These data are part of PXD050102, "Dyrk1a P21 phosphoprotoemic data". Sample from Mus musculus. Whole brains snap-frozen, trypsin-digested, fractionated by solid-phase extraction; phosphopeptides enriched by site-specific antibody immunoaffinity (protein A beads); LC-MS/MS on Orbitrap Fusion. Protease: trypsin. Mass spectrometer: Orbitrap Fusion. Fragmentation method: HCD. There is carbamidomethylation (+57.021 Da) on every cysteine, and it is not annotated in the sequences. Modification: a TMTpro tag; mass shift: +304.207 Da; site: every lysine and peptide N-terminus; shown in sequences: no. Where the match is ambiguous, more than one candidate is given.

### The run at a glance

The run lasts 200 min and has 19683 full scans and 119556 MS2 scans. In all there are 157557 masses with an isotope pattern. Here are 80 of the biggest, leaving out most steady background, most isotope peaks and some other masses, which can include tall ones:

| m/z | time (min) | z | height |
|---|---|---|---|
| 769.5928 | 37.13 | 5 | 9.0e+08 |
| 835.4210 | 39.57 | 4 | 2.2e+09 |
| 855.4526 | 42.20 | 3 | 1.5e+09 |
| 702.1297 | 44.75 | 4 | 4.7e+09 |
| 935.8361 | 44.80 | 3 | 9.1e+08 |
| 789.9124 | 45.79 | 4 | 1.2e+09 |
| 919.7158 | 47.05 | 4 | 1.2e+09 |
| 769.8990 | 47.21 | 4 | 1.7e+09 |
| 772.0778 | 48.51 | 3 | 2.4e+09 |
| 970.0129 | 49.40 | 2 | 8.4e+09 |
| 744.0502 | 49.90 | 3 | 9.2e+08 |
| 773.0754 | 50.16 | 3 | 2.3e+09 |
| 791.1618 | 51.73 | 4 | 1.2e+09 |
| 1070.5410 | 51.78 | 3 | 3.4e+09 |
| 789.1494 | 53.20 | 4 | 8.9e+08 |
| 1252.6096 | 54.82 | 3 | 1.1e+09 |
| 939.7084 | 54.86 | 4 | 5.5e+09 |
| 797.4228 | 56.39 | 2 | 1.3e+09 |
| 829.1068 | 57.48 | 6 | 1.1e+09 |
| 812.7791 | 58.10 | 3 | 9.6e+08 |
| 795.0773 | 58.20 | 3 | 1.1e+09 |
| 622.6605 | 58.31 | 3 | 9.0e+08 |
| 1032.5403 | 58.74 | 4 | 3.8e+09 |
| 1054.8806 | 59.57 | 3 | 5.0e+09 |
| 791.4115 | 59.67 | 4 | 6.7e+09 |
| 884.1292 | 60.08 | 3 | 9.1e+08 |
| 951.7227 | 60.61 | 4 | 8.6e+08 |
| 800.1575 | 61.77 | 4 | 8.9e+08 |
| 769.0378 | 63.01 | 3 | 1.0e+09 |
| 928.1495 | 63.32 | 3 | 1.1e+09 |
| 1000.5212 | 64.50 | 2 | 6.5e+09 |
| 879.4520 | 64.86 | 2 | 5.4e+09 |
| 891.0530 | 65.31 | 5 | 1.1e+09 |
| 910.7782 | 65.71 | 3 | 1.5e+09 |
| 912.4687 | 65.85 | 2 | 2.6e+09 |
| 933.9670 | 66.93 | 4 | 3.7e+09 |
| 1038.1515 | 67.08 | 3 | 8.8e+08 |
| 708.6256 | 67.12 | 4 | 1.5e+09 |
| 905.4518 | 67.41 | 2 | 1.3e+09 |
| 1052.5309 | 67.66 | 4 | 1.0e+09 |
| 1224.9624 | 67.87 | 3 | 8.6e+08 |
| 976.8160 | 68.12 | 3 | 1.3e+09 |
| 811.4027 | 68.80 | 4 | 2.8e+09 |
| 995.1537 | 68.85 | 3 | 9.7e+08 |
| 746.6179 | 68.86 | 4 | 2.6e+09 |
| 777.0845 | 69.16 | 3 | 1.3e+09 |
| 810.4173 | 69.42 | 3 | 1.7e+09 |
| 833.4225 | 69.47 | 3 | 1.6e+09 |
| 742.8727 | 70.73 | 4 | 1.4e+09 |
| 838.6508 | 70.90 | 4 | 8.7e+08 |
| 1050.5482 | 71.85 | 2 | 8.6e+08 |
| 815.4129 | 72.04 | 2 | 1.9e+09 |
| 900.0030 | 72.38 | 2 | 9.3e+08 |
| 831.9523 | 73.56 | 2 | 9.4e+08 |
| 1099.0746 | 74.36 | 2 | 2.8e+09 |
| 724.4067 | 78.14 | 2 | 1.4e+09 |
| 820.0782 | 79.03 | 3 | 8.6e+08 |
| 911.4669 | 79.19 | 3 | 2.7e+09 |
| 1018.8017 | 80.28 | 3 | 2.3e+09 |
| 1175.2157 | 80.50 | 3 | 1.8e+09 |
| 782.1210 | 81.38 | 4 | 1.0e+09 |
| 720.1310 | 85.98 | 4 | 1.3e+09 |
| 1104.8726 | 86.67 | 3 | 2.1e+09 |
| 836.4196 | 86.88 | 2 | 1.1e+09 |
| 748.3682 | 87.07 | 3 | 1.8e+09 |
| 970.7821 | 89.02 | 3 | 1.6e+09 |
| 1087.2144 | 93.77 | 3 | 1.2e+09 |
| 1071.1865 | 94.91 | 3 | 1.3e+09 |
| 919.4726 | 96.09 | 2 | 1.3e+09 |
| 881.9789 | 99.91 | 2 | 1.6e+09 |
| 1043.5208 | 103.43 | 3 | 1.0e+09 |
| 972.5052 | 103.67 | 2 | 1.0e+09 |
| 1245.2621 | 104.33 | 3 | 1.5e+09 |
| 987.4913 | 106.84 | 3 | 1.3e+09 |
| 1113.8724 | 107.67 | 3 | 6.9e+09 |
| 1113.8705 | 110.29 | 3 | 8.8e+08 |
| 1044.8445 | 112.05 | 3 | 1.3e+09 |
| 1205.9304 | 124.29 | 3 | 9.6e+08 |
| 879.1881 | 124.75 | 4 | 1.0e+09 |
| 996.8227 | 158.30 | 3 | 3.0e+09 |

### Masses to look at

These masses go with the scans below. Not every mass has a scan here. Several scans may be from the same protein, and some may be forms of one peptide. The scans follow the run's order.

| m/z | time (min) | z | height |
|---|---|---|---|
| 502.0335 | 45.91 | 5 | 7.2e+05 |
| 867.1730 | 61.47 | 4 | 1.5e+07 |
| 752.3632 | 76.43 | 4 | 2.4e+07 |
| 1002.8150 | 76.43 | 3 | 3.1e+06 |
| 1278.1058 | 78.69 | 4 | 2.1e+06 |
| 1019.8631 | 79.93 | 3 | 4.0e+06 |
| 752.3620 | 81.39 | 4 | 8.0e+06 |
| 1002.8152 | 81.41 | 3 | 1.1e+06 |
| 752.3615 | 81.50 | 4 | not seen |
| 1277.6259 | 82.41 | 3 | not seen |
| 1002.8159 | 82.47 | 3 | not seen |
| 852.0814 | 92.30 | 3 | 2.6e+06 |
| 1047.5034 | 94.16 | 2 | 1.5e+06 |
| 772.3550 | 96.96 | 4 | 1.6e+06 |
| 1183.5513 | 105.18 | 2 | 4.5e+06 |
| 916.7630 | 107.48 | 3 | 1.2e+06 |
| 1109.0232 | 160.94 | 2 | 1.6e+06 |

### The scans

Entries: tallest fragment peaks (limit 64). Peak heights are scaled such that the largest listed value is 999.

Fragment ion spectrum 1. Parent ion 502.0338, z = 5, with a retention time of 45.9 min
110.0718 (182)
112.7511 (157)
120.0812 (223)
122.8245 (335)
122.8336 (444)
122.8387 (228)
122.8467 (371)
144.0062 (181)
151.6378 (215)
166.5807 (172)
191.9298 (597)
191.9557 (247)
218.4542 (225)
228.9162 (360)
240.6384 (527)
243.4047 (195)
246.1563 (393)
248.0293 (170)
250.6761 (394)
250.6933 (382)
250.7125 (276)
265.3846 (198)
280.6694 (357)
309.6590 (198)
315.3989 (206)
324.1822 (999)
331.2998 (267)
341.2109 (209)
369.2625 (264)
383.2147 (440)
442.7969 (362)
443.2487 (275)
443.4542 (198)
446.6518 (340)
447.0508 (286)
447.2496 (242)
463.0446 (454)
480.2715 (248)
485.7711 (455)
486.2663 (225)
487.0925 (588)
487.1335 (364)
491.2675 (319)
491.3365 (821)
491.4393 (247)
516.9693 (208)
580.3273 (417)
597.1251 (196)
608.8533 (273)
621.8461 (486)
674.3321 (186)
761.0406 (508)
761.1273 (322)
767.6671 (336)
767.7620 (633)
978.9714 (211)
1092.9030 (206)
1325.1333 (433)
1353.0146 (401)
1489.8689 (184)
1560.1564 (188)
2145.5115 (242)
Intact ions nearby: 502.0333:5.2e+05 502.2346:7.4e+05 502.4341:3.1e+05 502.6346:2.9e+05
Explained peaks: 246.16: y2, 383.21: y3, 480.27: y4, 240.64: y4^2, 369.26: b1^2, 442.80: b2^2, 580.33: b4^2, 621.85: b5-H3PO4^2, 110.07: immonium H, 120.08: immonium F
First choice: KFCDT(ph)PRVS(ph)S(ph)PHAR
P(correct): 98%
From: Chondroitin sulfate proteoglycan 5 (Cspg5, Q71M36)

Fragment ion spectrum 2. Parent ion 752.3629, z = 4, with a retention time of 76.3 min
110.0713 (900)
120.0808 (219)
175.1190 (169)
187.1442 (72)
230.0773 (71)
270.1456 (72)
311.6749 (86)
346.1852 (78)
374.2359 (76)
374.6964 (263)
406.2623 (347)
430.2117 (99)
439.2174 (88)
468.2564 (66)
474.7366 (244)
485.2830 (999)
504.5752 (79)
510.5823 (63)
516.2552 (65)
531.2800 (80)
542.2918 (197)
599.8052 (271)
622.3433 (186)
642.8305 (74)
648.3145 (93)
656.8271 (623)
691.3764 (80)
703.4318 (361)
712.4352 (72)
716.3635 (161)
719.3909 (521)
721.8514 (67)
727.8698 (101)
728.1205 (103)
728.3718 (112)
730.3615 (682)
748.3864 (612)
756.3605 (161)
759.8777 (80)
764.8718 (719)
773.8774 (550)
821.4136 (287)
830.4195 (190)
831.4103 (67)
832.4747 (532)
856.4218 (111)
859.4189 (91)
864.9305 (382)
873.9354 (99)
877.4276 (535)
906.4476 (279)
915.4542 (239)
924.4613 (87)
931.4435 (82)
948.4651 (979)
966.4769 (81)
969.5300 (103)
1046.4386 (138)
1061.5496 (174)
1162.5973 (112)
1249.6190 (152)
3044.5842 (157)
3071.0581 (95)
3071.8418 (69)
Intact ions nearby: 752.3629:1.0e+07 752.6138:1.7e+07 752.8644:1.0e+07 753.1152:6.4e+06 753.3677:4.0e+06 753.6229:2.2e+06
Explained peaks: 175.12: y1, 485.28: y4, 622.34: y5, 311.67: y5^2, 1046.44: y9, 406.26: b1, 719.39: b4, 832.47: b5, 969.53: b6, 542.29: b7^2, 599.81: b8^2, 656.83: b9^2, 730.36: b10^2, 773.88: b11^2, 830.42: b12^2, 873.94: b13^2, 924.46: b14^2, 468.26: y4-NH3, 346.19: y6-H3PO4^2, 748.39: y7-H3PO4, 374.70: y7-H3PO4^2, 877.43: y8-H3PO4, 439.22: y8-H3PO4^2, 948.47: y9-H3PO4, 474.74: y9-H3PO4^2, 1061.55: y10-H3PO4, 531.28: y10-H3PO4^2, 1162.60: y11-H3PO4, 1249.62: y12-H3PO4, 648.31: b9-NH3^2, 721.85: b10-NH3^2, 764.87: b11-H2O^2, 821.41: b12-H2O^2, 864.93: b13-H2O^2, 915.45: b14-H2O^2, 727.87: precursor-H3PO4^4, 230.08: internal ND, 110.07: immonium H, 120.08: immonium F, 728.12: precursor-H3PO4^4 iso1, 728.37: precursor-H3PO4^4 iso2
First choice: TPSELHNDNFSLSTIAEGS(ph)HPNVR
P(correct): 99%
From: Chondroitin sulfate proteoglycan 5 (Cspg5, Q71M36)

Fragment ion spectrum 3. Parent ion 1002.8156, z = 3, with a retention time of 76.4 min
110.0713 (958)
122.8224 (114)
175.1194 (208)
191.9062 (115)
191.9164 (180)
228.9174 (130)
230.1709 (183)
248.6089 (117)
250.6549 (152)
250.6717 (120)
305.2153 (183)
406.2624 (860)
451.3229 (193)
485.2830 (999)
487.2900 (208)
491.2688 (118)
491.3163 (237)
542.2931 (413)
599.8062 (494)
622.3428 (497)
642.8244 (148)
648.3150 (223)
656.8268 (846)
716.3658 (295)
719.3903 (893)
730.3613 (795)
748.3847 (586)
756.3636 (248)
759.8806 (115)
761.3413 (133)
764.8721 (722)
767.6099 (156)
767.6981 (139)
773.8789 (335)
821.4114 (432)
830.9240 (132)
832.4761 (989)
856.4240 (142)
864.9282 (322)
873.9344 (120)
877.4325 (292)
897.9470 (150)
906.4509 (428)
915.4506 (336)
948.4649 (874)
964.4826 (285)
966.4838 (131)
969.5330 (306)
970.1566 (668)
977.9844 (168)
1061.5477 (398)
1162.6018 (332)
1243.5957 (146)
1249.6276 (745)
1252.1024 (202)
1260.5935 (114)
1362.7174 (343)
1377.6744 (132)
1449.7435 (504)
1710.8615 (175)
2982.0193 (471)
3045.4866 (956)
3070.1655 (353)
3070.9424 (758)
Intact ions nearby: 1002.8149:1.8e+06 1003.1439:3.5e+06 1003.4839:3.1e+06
Same neutral mass as scan 2, at another charge and at about the same time. Shared peaks include scan 2's b8^2, b9^2, b10^2, b11^2, b13^2, y1, y4 and y5.
Explained peaks: 175.12: y1, 485.28: y4, 622.34: y5, 406.26: b1, 719.39: b4, 832.48: b5, 969.53: b6, 542.29: b7^2, 599.81: b8^2, 656.83: b9^2, 730.36: b10^2, 773.88: b11^2, 873.93: b13^2, 748.38: y7-H3PO4, 877.43: y8-H3PO4, 948.46: y9-H3PO4, 1061.55: y10-H3PO4, 1162.60: y11-H3PO4, 1249.63: y12-H3PO4, 1362.72: y13-H3PO4, 1449.74: y14-H3PO4, 1710.86: y16-H3PO4, 1252.10: y23-H3PO4^2, 648.32: b9-NH3^2, 764.87: b11-H2O^2, 821.41: b12-H2O^2, 864.93: b13-H2O^2, 915.45: b14-H2O^2, 970.16: precursor-H3PO4^3, 110.07: immonium H, 305.22: tag ion
First choice: TPSELHNDNFSLSTIAEGS(ph)HPNVR
P(correct): 99%
From: Chondroitin sulfate proteoglycan 5 (Cspg5, Q71M36)

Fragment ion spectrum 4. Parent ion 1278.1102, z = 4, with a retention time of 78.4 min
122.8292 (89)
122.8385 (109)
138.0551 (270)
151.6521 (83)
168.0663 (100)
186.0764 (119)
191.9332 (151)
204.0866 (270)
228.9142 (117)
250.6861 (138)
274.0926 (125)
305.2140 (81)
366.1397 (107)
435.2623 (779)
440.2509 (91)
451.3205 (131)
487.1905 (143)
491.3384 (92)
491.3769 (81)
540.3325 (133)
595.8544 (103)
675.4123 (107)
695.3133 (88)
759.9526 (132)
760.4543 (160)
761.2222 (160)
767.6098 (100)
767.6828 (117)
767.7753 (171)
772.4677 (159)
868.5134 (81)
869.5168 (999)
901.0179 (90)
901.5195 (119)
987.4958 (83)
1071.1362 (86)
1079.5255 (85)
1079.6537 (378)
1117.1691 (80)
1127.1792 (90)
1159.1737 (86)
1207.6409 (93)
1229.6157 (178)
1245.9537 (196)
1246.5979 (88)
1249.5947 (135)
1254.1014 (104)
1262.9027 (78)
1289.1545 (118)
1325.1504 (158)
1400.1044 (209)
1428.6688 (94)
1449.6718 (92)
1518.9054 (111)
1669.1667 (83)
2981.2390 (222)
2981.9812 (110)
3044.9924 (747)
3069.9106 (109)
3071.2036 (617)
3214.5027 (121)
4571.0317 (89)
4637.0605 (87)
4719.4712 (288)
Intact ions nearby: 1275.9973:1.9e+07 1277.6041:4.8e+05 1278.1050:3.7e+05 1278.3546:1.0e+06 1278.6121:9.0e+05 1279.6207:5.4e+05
Explained peaks: 451.32: y1, 675.41: y3, 772.47: y4, 869.52: y5, 435.26: y5^2, 1079.65: y7, 540.33: y7^2, 1518.91: y11, 759.95: y11^2, 901.02: y14^2, 1207.64: b9, 987.50: b15^2, 1079.53: b17-H3PO4^2, 440.25: internal QPTL, 305.21: tag ion, 760.45: y11^2 iso1, 901.52: y14^2 iso1
First choice: SNSALTLTDTEHENRS(ph)DSES(ph)EQPSNNPGQPTLQPLPPSHK isolated at M+1
P(correct): 15%
Could also be: SNSALTLTDTEHENRS(ph)DSESEQPS(ph)NNPGQPTLQPLPPSHK isolated at M+1 (confidence 15%); SNSALTLTDTEHENRS(ph)DS(ph)ESEQPSNNPGQPTLQPLPPSHK isolated at M+1 (confidence 15%)
Positional isomers that this scan does not fully resolve.
From: Teneurin-3 (Tenm3, Q9WTS6), if the peptide is right

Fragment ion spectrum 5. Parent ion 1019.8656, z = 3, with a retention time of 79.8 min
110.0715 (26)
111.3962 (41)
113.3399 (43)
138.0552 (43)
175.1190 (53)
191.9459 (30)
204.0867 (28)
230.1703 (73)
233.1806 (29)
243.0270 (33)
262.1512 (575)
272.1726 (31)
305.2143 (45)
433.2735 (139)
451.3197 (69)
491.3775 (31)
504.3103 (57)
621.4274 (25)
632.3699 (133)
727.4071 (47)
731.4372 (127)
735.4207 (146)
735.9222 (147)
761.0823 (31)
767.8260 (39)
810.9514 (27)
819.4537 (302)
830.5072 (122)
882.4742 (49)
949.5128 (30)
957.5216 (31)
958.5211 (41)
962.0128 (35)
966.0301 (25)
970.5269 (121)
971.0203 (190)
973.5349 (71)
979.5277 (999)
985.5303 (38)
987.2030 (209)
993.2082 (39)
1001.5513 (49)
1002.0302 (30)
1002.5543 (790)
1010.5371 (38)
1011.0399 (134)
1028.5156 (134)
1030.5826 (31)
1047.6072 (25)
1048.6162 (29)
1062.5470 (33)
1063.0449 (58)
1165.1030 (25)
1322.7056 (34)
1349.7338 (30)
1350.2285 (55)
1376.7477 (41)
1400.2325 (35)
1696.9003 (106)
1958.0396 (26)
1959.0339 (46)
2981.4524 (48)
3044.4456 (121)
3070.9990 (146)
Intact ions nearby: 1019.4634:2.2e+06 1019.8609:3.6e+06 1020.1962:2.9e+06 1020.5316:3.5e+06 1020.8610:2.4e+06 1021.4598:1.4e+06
Explained peaks: 175.12: y1, 262.15: y2, 973.53: y9, 727.41: y13^2, 819.45: y15^2, 1028.52: y19^2, 433.27: b1, 504.31: b2, 632.37: b3, 731.44: b4, 830.51: b5, 1002.55: b7, 882.47: y17-H3PO4^2, 1958.04: y19-H3PO4, 979.53: y19-H3PO4^2, 985.53: b7-NH3, 1322.71: b11-H3PO4, 1349.73: b24-H3PO4^2, 987.20: precursor-H3PO4^3, 305.21: tag ion, 1350.23: b24-H3PO4^2 iso1, 1959.03: y19-H3PO4 iso1
First choice: QAQVVGDPPGS(ph)PSPVQRPTTLALDSR
P(correct): 90%
From: Isoform 2 of Unconventional myosin-IXb (Myo9b, Q9QY06-2) (or a close relative)

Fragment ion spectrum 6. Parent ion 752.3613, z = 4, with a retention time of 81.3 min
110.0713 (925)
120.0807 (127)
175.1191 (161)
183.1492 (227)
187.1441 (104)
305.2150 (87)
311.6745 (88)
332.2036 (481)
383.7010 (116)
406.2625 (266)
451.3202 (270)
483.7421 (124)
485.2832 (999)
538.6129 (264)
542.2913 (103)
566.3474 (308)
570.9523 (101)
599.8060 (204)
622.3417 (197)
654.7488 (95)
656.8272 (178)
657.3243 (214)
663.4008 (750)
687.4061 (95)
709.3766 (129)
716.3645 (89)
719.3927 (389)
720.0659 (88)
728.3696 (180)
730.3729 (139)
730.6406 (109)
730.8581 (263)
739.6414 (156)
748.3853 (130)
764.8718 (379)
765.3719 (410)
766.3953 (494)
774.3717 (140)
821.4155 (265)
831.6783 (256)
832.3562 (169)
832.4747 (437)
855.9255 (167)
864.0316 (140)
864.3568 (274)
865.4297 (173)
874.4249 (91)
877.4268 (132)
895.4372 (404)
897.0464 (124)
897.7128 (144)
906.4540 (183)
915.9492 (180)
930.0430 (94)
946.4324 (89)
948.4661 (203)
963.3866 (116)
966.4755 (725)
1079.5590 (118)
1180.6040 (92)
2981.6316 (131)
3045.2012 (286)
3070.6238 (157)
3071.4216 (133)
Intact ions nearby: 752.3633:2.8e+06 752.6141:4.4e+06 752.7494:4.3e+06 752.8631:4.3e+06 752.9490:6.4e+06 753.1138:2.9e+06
Same precursor as scan 2, but 5 min later. A modification may sit on another residue here, which would move the fragments between the two sites. Recurring here: that scan's b5, b7^2, b8^2, b9^2, y1, y4, y5 and y5^2.
Explained peaks: 175.12: y1, 485.28: y4, 622.34: y5, 311.67: y5^2, 709.38: y6, 766.40: y7, 383.70: y7^2, 895.44: y8, 966.48: y9, 483.74: y9^2, 1079.56: y10, 1180.60: y11, 774.37: y14^2, 406.26: b1, 719.39: b4, 832.47: b5, 542.29: b7^2, 599.81: b8^2, 656.83: b9^2, 748.39: y7-H2O, 877.43: y8-H2O, 948.47: y9-H2O, 855.93: y16-H3PO4^2, 764.87: b11-H3PO4^2, 821.42: b12-H3PO4^2, 110.07: immonium H, 120.08: immonium F, 305.22: tag ion, 657.32: b9^2 iso1, 765.37: b11-H3PO4^2 iso1
First choice: TPSELHNDNFS(ph)LSTIAEGSHPNVR
P(correct): 95%
From: Chondroitin sulfate proteoglycan 5 (Cspg5, Q71M36)

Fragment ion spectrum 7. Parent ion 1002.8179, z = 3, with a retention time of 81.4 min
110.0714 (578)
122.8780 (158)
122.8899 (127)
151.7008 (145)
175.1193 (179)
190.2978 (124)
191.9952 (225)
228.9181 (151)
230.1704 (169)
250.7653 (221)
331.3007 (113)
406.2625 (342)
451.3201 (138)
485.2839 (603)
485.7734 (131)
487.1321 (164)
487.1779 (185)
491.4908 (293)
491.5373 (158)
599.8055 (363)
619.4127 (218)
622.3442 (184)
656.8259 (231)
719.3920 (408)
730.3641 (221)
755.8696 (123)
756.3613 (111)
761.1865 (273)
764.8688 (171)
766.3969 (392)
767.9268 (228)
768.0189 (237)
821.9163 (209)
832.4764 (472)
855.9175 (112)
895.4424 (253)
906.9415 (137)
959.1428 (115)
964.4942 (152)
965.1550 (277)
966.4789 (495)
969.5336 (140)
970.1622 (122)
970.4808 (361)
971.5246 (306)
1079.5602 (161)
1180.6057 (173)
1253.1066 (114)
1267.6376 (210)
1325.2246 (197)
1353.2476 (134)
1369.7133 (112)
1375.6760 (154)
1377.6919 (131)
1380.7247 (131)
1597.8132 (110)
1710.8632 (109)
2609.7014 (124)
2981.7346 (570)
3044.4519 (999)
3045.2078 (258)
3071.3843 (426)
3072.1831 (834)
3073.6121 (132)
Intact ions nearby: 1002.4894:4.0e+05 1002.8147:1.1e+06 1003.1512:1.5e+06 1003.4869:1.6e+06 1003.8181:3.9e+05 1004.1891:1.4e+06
The same precursor as scan 3, but 5 min later. A modification may sit on another residue here, which would move the fragments between the two sites. The peaks in common include that scan's b5, b6, b8^2, b9^2, b10^2, y1, y4 and y5.
Explained peaks: 175.12: y1, 485.28: y4, 622.34: y5, 766.40: y7, 895.44: y8, 966.48: y9, 1079.56: y10, 1180.61: y11, 1267.64: y12, 1380.72: y13, 406.26: b1, 719.39: b4, 832.48: b5, 969.53: b6, 599.81: b8^2, 656.83: b9^2, 730.36: b10^2, 1710.86: y16-H3PO4, 764.87: b11-H3PO4^2, 970.16: precursor-H3PO4^3, 110.07: immonium H
First choice: TPSELHNDNFS(ph)LSTIAEGSHPNVR
P(correct): 99%
From: Chondroitin sulfate proteoglycan 5 (Cspg5, Q71M36)

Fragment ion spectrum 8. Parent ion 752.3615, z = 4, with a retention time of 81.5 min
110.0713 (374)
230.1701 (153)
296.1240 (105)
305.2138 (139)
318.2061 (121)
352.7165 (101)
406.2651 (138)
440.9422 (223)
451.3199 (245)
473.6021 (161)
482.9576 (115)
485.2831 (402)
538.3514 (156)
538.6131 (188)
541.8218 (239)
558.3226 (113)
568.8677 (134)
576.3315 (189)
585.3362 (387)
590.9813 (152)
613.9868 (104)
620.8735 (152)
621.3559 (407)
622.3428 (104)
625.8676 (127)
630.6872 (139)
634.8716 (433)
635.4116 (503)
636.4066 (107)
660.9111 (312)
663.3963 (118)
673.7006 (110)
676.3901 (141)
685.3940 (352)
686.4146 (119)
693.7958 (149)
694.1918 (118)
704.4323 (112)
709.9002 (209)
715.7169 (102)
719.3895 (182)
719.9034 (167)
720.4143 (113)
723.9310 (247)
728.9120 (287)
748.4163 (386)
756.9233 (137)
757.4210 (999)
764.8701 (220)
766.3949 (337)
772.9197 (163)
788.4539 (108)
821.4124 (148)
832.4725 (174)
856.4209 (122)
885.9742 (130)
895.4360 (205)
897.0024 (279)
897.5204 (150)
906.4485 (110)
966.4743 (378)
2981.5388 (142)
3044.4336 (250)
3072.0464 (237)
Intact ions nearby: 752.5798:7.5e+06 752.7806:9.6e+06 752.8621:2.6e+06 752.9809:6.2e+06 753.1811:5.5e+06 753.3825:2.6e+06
Same precursor as scan 6 and at about the same time. The peaks in common include scan 6's b1, b4, b5, y4, y5, y7, y8 and y9.
Explained peaks: 485.28: y4, 622.34: y5, 766.39: y7, 895.44: y8, 966.47: y9, 406.27: b1, 719.39: b4, 832.47: b5, 764.87: b11-H3PO4^2, 821.41: b12-H3PO4^2, 110.07: immonium H, 305.21: tag ion
First choice: TPSELHNDNFS(ph)LSTIAEGSHPNVR
P(correct): 90%
From: Chondroitin sulfate proteoglycan 5 (Cspg5, Q71M36)

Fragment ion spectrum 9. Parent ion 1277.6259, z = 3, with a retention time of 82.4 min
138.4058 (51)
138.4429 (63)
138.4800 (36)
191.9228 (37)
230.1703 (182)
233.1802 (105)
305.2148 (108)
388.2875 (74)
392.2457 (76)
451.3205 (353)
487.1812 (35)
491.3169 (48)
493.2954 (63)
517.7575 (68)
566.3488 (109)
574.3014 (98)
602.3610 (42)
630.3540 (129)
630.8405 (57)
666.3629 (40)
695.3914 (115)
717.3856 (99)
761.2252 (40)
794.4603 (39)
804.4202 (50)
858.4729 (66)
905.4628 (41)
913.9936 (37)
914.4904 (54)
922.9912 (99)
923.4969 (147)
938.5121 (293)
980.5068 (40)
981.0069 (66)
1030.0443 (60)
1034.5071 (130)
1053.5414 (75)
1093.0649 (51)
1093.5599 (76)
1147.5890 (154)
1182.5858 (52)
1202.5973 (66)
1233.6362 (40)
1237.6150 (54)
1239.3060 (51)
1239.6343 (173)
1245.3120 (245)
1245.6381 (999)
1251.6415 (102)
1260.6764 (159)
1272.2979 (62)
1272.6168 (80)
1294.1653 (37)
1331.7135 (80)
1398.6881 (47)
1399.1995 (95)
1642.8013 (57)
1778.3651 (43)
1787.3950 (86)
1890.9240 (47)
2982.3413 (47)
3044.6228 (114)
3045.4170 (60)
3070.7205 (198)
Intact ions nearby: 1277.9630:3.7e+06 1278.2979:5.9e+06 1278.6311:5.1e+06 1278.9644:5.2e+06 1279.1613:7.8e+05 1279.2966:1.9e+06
Explained peaks: 451.32: y1, 566.35: y2, 695.39: y3, 794.46: y4, 938.51: y6, 1399.20: y20^2, 392.25: b1, 493.30: b2, 630.35: b3, 717.39: b4, 804.42: b5, 905.46: b6, 1034.51: b7, 517.76: b7^2, 1147.59: b8, 574.30: b8^2, 1260.68: b9, 630.84: b9^2, 1331.71: b10, 666.36: b10^2, 913.99: y11-NH3^2, 1093.06: y15-NH3^2, 602.36: a3, 305.21: tag ion, 914.49: y11-NH3^2 iso1, 1093.56: y15-NH3^2 iso1
First choice: STHSSTELLAS(ph)MGSVDETKENGSVEDK
P(correct): 45%
Could also be: STHSSTELLASMGS(ph)VDETKENGSVEDK (confidence 35%); STHSSTELLASMGSVDET(ph)KENGSVEDK (confidence 15%)
Positional isomers that this scan does not fully resolve.
From: BTB/POZ domain-containing protein 8 (Btbd8, D3YUB6)

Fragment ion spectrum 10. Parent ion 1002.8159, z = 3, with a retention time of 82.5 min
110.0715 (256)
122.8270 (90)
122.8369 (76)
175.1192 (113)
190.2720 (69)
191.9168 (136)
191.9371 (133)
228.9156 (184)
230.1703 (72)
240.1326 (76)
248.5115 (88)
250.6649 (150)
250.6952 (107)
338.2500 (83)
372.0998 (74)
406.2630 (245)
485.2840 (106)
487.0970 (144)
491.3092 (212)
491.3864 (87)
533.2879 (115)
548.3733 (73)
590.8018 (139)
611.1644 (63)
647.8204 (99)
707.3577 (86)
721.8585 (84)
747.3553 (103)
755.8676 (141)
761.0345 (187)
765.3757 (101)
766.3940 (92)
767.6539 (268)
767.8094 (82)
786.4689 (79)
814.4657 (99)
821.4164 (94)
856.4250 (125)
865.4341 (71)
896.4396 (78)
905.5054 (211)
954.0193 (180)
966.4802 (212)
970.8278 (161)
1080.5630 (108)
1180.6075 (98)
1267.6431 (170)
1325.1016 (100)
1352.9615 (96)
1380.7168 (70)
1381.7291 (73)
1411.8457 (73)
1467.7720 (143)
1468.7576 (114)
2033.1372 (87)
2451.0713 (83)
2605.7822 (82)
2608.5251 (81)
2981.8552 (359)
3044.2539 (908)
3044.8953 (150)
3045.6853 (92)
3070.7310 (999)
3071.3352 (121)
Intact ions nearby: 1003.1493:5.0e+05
The same precursor as scan 3, but 6 min later. A modification may sit on another residue here, which would move the fragments between the two sites. Shared peaks include that scan's b1, y1 and y4.
Explained peaks: 175.12: y1, 485.28: y4, 766.39: y7, 966.48: y9, 1180.61: y11, 590.80: y11^2, 1267.64: y12, 1380.72: y13, 1467.77: y14, 406.26: b1, 856.43: y16-NH3^2, 814.47: b5-H3PO4, 533.29: b7-H3PO4^2, 647.82: b9-H3PO4^2, 821.42: b12-H3PO4^2, 110.07: immonium H, 1381.73: y13 iso1
First choice: TPS(ph)ELHNDNFSLSTIAEGSHPNVR
P(correct): 95%
From: Chondroitin sulfate proteoglycan 5 (Cspg5, Q71M36)

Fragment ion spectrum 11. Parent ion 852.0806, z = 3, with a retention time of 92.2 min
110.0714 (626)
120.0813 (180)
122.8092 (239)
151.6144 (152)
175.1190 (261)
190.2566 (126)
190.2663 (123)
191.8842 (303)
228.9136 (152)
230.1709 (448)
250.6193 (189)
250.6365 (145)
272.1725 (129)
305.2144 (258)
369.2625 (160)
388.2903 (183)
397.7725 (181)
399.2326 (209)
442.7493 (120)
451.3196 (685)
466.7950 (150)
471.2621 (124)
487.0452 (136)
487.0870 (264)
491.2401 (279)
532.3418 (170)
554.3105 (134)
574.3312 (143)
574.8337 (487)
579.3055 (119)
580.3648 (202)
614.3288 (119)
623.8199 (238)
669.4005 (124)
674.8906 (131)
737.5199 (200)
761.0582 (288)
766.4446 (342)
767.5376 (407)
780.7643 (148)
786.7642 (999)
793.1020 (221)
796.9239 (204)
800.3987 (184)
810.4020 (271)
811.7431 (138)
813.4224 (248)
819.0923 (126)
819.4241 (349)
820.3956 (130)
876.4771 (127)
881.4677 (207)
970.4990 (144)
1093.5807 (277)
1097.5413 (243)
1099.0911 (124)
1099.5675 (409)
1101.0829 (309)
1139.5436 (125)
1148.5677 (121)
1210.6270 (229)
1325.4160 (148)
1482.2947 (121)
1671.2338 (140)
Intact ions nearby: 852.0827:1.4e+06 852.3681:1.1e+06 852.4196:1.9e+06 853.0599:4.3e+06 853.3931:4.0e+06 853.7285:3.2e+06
Explained peaks: 451.32: y1, 580.36: y2, 766.44: y3, 881.47: y4, 1097.54: y6, 1210.63: y7, 737.52: b1, 369.26: b1^2, 397.77: b2^2, 623.82: b6-H3PO4^2, 819.42: precursor-H3PO4^3, 305.21: tag ion
First choice: KGSS(ph)T(ph)DISEDWEK
P(correct): 40%
Could also be: KGS(ph)S(ph)TDISEDWEK (confidence 40%); KGS(ph)ST(ph)DISEDWEK (confidence 20%)
Positional isomers that this scan does not fully resolve.
From: BSD domain-containing protein 1 (Bsdc1, Q80Y55)

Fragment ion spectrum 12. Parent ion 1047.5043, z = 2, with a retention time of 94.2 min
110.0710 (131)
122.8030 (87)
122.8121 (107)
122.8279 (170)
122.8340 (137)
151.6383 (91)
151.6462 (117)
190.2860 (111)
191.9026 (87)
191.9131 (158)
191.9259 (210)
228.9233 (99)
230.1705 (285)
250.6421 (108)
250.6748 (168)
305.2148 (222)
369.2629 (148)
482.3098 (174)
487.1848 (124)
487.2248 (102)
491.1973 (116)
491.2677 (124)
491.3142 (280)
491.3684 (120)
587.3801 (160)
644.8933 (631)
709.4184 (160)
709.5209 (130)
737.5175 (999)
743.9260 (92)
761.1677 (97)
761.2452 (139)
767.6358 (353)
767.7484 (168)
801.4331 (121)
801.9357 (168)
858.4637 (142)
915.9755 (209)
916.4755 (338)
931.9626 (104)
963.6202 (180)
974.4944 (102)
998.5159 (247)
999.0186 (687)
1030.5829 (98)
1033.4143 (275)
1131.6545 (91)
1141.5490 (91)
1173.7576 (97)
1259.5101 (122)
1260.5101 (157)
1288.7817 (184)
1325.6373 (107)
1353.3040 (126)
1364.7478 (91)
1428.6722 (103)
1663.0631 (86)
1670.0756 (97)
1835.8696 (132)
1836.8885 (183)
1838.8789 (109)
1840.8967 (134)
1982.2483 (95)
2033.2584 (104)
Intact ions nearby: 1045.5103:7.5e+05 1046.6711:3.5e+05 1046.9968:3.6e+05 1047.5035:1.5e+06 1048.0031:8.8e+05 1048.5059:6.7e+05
Explained peaks: 737.52: b1, 963.62: b3, 1173.76: b5, 1288.78: b6, 644.89: b6^2, 709.42: b7^2, 1033.41: y9-H3PO4, 1259.51: y11-H3PO4, 743.93: b8-H3PO4^2, 801.43: b9-H3PO4^2, 858.46: b10-H3PO4^2, 915.98: b11-H3PO4^2, 709.52: a1, 998.52: precursor-H3PO4^2, 305.21: tag ion, 801.94: b9-H3PO4^2 iso1, 916.48: b11-H3PO4^2 iso1, 1260.51: y11-H3PO4 iso1
First choice: KPEPLDES(ph)DNDF
P(correct): 98%
From: Clusterin-associated protein 1 (Cluap1, Q8R3P7)

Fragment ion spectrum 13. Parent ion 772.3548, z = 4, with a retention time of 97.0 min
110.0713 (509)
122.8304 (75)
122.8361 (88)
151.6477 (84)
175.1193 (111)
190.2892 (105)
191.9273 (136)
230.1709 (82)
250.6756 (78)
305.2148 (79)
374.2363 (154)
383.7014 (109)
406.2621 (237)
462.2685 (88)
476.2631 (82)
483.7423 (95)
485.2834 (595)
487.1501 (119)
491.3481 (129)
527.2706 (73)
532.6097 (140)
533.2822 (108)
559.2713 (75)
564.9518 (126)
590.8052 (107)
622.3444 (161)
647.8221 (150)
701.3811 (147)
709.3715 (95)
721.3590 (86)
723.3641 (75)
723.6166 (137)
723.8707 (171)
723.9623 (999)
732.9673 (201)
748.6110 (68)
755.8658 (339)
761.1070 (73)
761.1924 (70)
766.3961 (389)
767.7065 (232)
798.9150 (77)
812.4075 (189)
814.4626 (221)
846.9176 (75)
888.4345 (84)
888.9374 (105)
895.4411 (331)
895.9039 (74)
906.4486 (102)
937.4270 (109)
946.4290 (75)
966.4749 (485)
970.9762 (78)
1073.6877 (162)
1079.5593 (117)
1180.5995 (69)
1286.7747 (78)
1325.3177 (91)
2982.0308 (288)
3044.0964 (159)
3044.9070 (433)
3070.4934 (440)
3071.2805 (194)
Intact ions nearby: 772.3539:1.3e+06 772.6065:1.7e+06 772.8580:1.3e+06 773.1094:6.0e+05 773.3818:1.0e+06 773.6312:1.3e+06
Against scan 7, the neutral mass is about 79.96 Da heavier. Shared peaks include that scan's y1, y4, y5, y7, y8, y9, y10 and y11.
Explained peaks: 175.12: y1, 485.28: y4, 622.34: y5, 709.37: y6, 766.40: y7, 383.70: y7^2, 895.44: y8, 966.47: y9, 483.74: y9^2, 1079.56: y10, 1180.60: y11, 590.81: y11^2, 406.26: b1, 798.92: y15-H3PO4^2, 701.38: b4-H3PO4, 814.46: b5-H3PO4, 476.26: b6-H3PO4^2, 533.28: b7-H3PO4^2, 647.82: b9-H3PO4^2, 721.36: b10-H3PO4^2, 110.07: immonium H, 305.21: tag ion
First choice: TPS(ph)ELHNDNFSLS(ph)TIAEGSHPNVR
P(correct): 50%
Could also be: TPS(ph)ELHNDNFS(ph)LSTIAEGSHPNVR (confidence 35%); TPS(ph)ELHNDNFSLST(ph)IAEGSHPNVR (confidence 10%)
Positional isomers that this scan does not fully resolve.
From: Chondroitin sulfate proteoglycan 5 (Cspg5, Q71M36)

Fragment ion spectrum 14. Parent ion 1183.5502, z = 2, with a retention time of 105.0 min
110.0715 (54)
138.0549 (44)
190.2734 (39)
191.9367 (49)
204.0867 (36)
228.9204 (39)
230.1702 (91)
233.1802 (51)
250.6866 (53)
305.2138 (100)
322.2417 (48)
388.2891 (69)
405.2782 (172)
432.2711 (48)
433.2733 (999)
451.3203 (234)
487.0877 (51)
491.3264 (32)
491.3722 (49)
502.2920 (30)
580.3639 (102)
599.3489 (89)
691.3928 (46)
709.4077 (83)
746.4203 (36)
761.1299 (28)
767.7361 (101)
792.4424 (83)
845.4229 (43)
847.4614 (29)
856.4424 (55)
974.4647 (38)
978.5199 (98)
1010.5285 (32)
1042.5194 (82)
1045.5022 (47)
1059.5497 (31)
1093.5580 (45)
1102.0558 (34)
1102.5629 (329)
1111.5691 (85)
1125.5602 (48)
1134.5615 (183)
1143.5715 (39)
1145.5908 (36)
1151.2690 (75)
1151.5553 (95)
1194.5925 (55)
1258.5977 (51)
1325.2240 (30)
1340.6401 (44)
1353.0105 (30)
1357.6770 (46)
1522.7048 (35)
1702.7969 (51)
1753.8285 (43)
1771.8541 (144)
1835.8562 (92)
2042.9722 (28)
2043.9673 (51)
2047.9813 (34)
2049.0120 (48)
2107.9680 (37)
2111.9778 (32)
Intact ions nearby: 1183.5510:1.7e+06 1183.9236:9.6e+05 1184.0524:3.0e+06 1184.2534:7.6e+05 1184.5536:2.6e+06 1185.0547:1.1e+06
Explained peaks: 451.32: y1, 580.36: y2, 709.41: y3, 856.44: y4, 1042.52: y5, 1258.60: y7, 1522.70: y9, 433.27: b1, 691.39: y3-H2O, 792.44: y4-CH4SO, 978.52: y5-CH4SO, 1194.59: y7-CH4SO, 1835.86: y12-H3PO4, 599.35: b3-H3PO4, 746.42: b4-H3PO4, 847.46: b5-H3PO4, 1010.53: b6-H3PO4, 405.28: a1, 1134.56: precursor-H3PO4^2, 1151.56: precursor-CH4SO^2, 305.21: tag ion
First choice: QPS(ph)FTYSEWM(ox)EEK
P(correct): 95%
From: Tyrosine-protein phosphatase non-receptor type 5 (Ptpn5, P54830)

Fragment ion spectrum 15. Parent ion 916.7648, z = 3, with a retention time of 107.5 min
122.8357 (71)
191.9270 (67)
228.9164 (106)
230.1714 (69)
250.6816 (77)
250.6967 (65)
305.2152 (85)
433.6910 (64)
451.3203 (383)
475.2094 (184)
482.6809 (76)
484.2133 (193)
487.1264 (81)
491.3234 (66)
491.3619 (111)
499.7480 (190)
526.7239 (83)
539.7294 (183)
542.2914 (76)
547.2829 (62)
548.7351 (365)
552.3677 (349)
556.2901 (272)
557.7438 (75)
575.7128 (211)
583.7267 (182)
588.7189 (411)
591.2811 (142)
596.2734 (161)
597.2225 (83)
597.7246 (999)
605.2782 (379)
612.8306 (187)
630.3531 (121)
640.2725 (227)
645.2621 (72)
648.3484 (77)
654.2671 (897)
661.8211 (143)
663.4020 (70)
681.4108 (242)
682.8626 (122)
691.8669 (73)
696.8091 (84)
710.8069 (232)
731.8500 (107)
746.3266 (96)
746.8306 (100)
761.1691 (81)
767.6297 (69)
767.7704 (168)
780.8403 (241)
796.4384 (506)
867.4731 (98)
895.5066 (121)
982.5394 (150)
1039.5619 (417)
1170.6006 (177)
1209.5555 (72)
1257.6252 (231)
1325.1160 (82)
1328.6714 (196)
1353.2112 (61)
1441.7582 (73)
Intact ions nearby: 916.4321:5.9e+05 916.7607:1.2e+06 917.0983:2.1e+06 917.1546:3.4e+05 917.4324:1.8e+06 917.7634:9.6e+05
Explained peaks: 451.32: y1, 552.37: y2, 681.41: y3, 796.44: y4, 895.51: y5, 982.54: y6, 1039.56: y7, 1170.60: y8, 1257.63: y9, 1328.67: y10, 1441.76: y11, 630.35: b3, 482.68: b5^2, 597.72: b7^2, 654.27: b8^2, 710.81: b9^2, 746.33: b10^2, 663.40: y3-H2O, 433.69: b5-H3PO4^2, 484.21: b6-H3PO4^2, 548.74: b7-H3PO4^2, 588.72: b7-H2O^2, 1209.56: b8-H3PO4, 605.28: b8-H3PO4^2, 645.26: b8-H2O^2, 661.82: b9-H3PO4^2, 780.84: b11-H2O^2, 305.22: tag ion, 746.83: b10^2 iso1
First choice: STHS(ph)S(ph)TELLASMGSVDETK
P(correct): 60%
Could also be: S(ph)THS(ph)STELLASMGSVDETK (confidence 15%); S(ph)T(ph)HSSTELLASMGSVDETK (confidence 10%); S(ph)THSS(ph)TELLASMGSVDETK (confidence 5%)
Positional isomers that this scan does not fully resolve.
From: BTB/POZ domain-containing protein 8 (Btbd8, D3YUB6)

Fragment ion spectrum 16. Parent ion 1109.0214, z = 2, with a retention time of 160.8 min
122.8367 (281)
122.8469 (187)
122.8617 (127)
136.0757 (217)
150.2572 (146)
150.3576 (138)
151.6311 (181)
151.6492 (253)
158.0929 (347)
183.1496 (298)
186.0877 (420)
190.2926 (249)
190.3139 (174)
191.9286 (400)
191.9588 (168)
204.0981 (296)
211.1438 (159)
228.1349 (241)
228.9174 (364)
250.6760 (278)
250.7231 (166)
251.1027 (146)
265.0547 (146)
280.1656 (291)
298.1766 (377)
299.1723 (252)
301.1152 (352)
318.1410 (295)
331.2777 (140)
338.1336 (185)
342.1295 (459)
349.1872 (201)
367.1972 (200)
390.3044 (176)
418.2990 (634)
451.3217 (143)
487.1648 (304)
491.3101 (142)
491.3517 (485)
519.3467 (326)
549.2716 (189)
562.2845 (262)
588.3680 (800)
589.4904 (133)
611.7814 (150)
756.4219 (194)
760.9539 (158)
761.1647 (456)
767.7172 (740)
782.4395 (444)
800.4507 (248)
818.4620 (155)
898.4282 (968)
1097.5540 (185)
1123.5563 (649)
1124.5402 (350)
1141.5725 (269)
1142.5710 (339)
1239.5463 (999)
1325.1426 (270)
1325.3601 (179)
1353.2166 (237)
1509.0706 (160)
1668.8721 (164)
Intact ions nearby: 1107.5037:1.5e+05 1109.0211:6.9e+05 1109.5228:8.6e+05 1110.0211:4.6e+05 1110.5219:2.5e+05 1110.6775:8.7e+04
Explained peaks: 204.10: y2, 318.14: y3, 418.30: b1, 519.35: b2, 898.43: b5, 1239.55: b8, 186.09: y2-H2O, 301.12: y3-NH3, 588.37: b3-H3PO4, 800.45: b5-H3PO4, 1141.57: b8-H3PO4, 390.30: a1, 491.35: a2, 280.17: internal PLS-H2O, 298.18: internal PLS, 299.17: internal INA, 338.13: internal SSY, 342.13: internal DPE, 136.08: immonium Y, 1142.57: b8-H3PO4 iso1
First choice: LTS(ph)PDPEDPLSSYINAN
P(correct): 99%
From: Tyrosine-protein phosphatase non-receptor type 5 (Ptpn5, P54830)

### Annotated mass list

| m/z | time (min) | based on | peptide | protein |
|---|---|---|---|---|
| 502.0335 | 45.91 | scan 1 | KFCDT(ph)PRVS(ph)S(ph)PHAR | Cspg5 |
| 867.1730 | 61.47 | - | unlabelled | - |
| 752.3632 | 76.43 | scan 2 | TPSELHNDNFSLSTIAEGS(ph)HPNVR | Cspg5 |
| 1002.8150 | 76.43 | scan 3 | TPSELHNDNFSLSTIAEGS(ph)HPNVR | Cspg5 |
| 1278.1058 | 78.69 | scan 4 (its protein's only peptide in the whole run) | SNSALTLTDTEHENRS(ph)DSES(ph)EQPSNNPGQPTLQPLPPSHK isolated at M+1 (only a guess) | Tenm3, if the peptide is right (rests on one peptide) |
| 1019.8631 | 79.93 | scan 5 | QAQVVGDPPGS(ph)PSPVQRPTTLALDSR | Myo9b (or a close relative) |
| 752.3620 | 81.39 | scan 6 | TPSELHNDNFS(ph)LSTIAEGSHPNVR | Cspg5 |
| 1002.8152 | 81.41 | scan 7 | TPSELHNDNFS(ph)LSTIAEGSHPNVR | Cspg5 |
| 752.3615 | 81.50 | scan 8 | TPSELHNDNFS(ph)LSTIAEGSHPNVR | Cspg5 |
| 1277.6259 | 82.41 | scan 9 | STHSSTELLAS(ph)MGSVDETKENGSVEDK (site uncertain) | Btbd8 |
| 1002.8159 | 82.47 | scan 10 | TPS(ph)ELHNDNFSLSTIAEGSHPNVR | Cspg5 |
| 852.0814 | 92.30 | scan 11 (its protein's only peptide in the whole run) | KGSS(ph)T(ph)DISEDWEK (site uncertain) | Bsdc1 (rests on one peptide) |
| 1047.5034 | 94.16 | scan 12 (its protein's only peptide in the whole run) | KPEPLDES(ph)DNDF | Cluap1 (rests on one peptide) |
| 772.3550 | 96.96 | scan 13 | TPS(ph)ELHNDNFSLS(ph)TIAEGSHPNVR (site uncertain) | Cspg5 |
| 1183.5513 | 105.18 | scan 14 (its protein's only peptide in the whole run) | QPS(ph)FTYSEWM(ox)EEK | Ptpn5 (rests on one peptide) |
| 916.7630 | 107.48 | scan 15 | STHS(ph)S(ph)TELLASMGSVDETK (site uncertain) | Btbd8 |
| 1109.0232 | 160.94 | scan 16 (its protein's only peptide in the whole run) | LTS(ph)PDPEDPLSSYINAN | Ptpn5 (rests on one peptide) |

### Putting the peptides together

- Scans 1, 2, 3, 6, 7, 8, 10 and 13: 2 peptides of Chondroitin sulfate proteoglycan 5 (Cspg5, Q71M36). These scans cover residues 465-502 of its 566 residues.
- Scans 9 and 15: 2 peptides of BTB/POZ domain-containing protein 8 (Btbd8, D3YUB6). These scans cover residues 719-745 of its 1751 residues.
- Scans 14 and 16: 2 peptides of Tyrosine-protein phosphatase non-receptor type 5 (Ptpn5, P54830). These scans cover residues 164-176 and 317-333 of its 541 residues.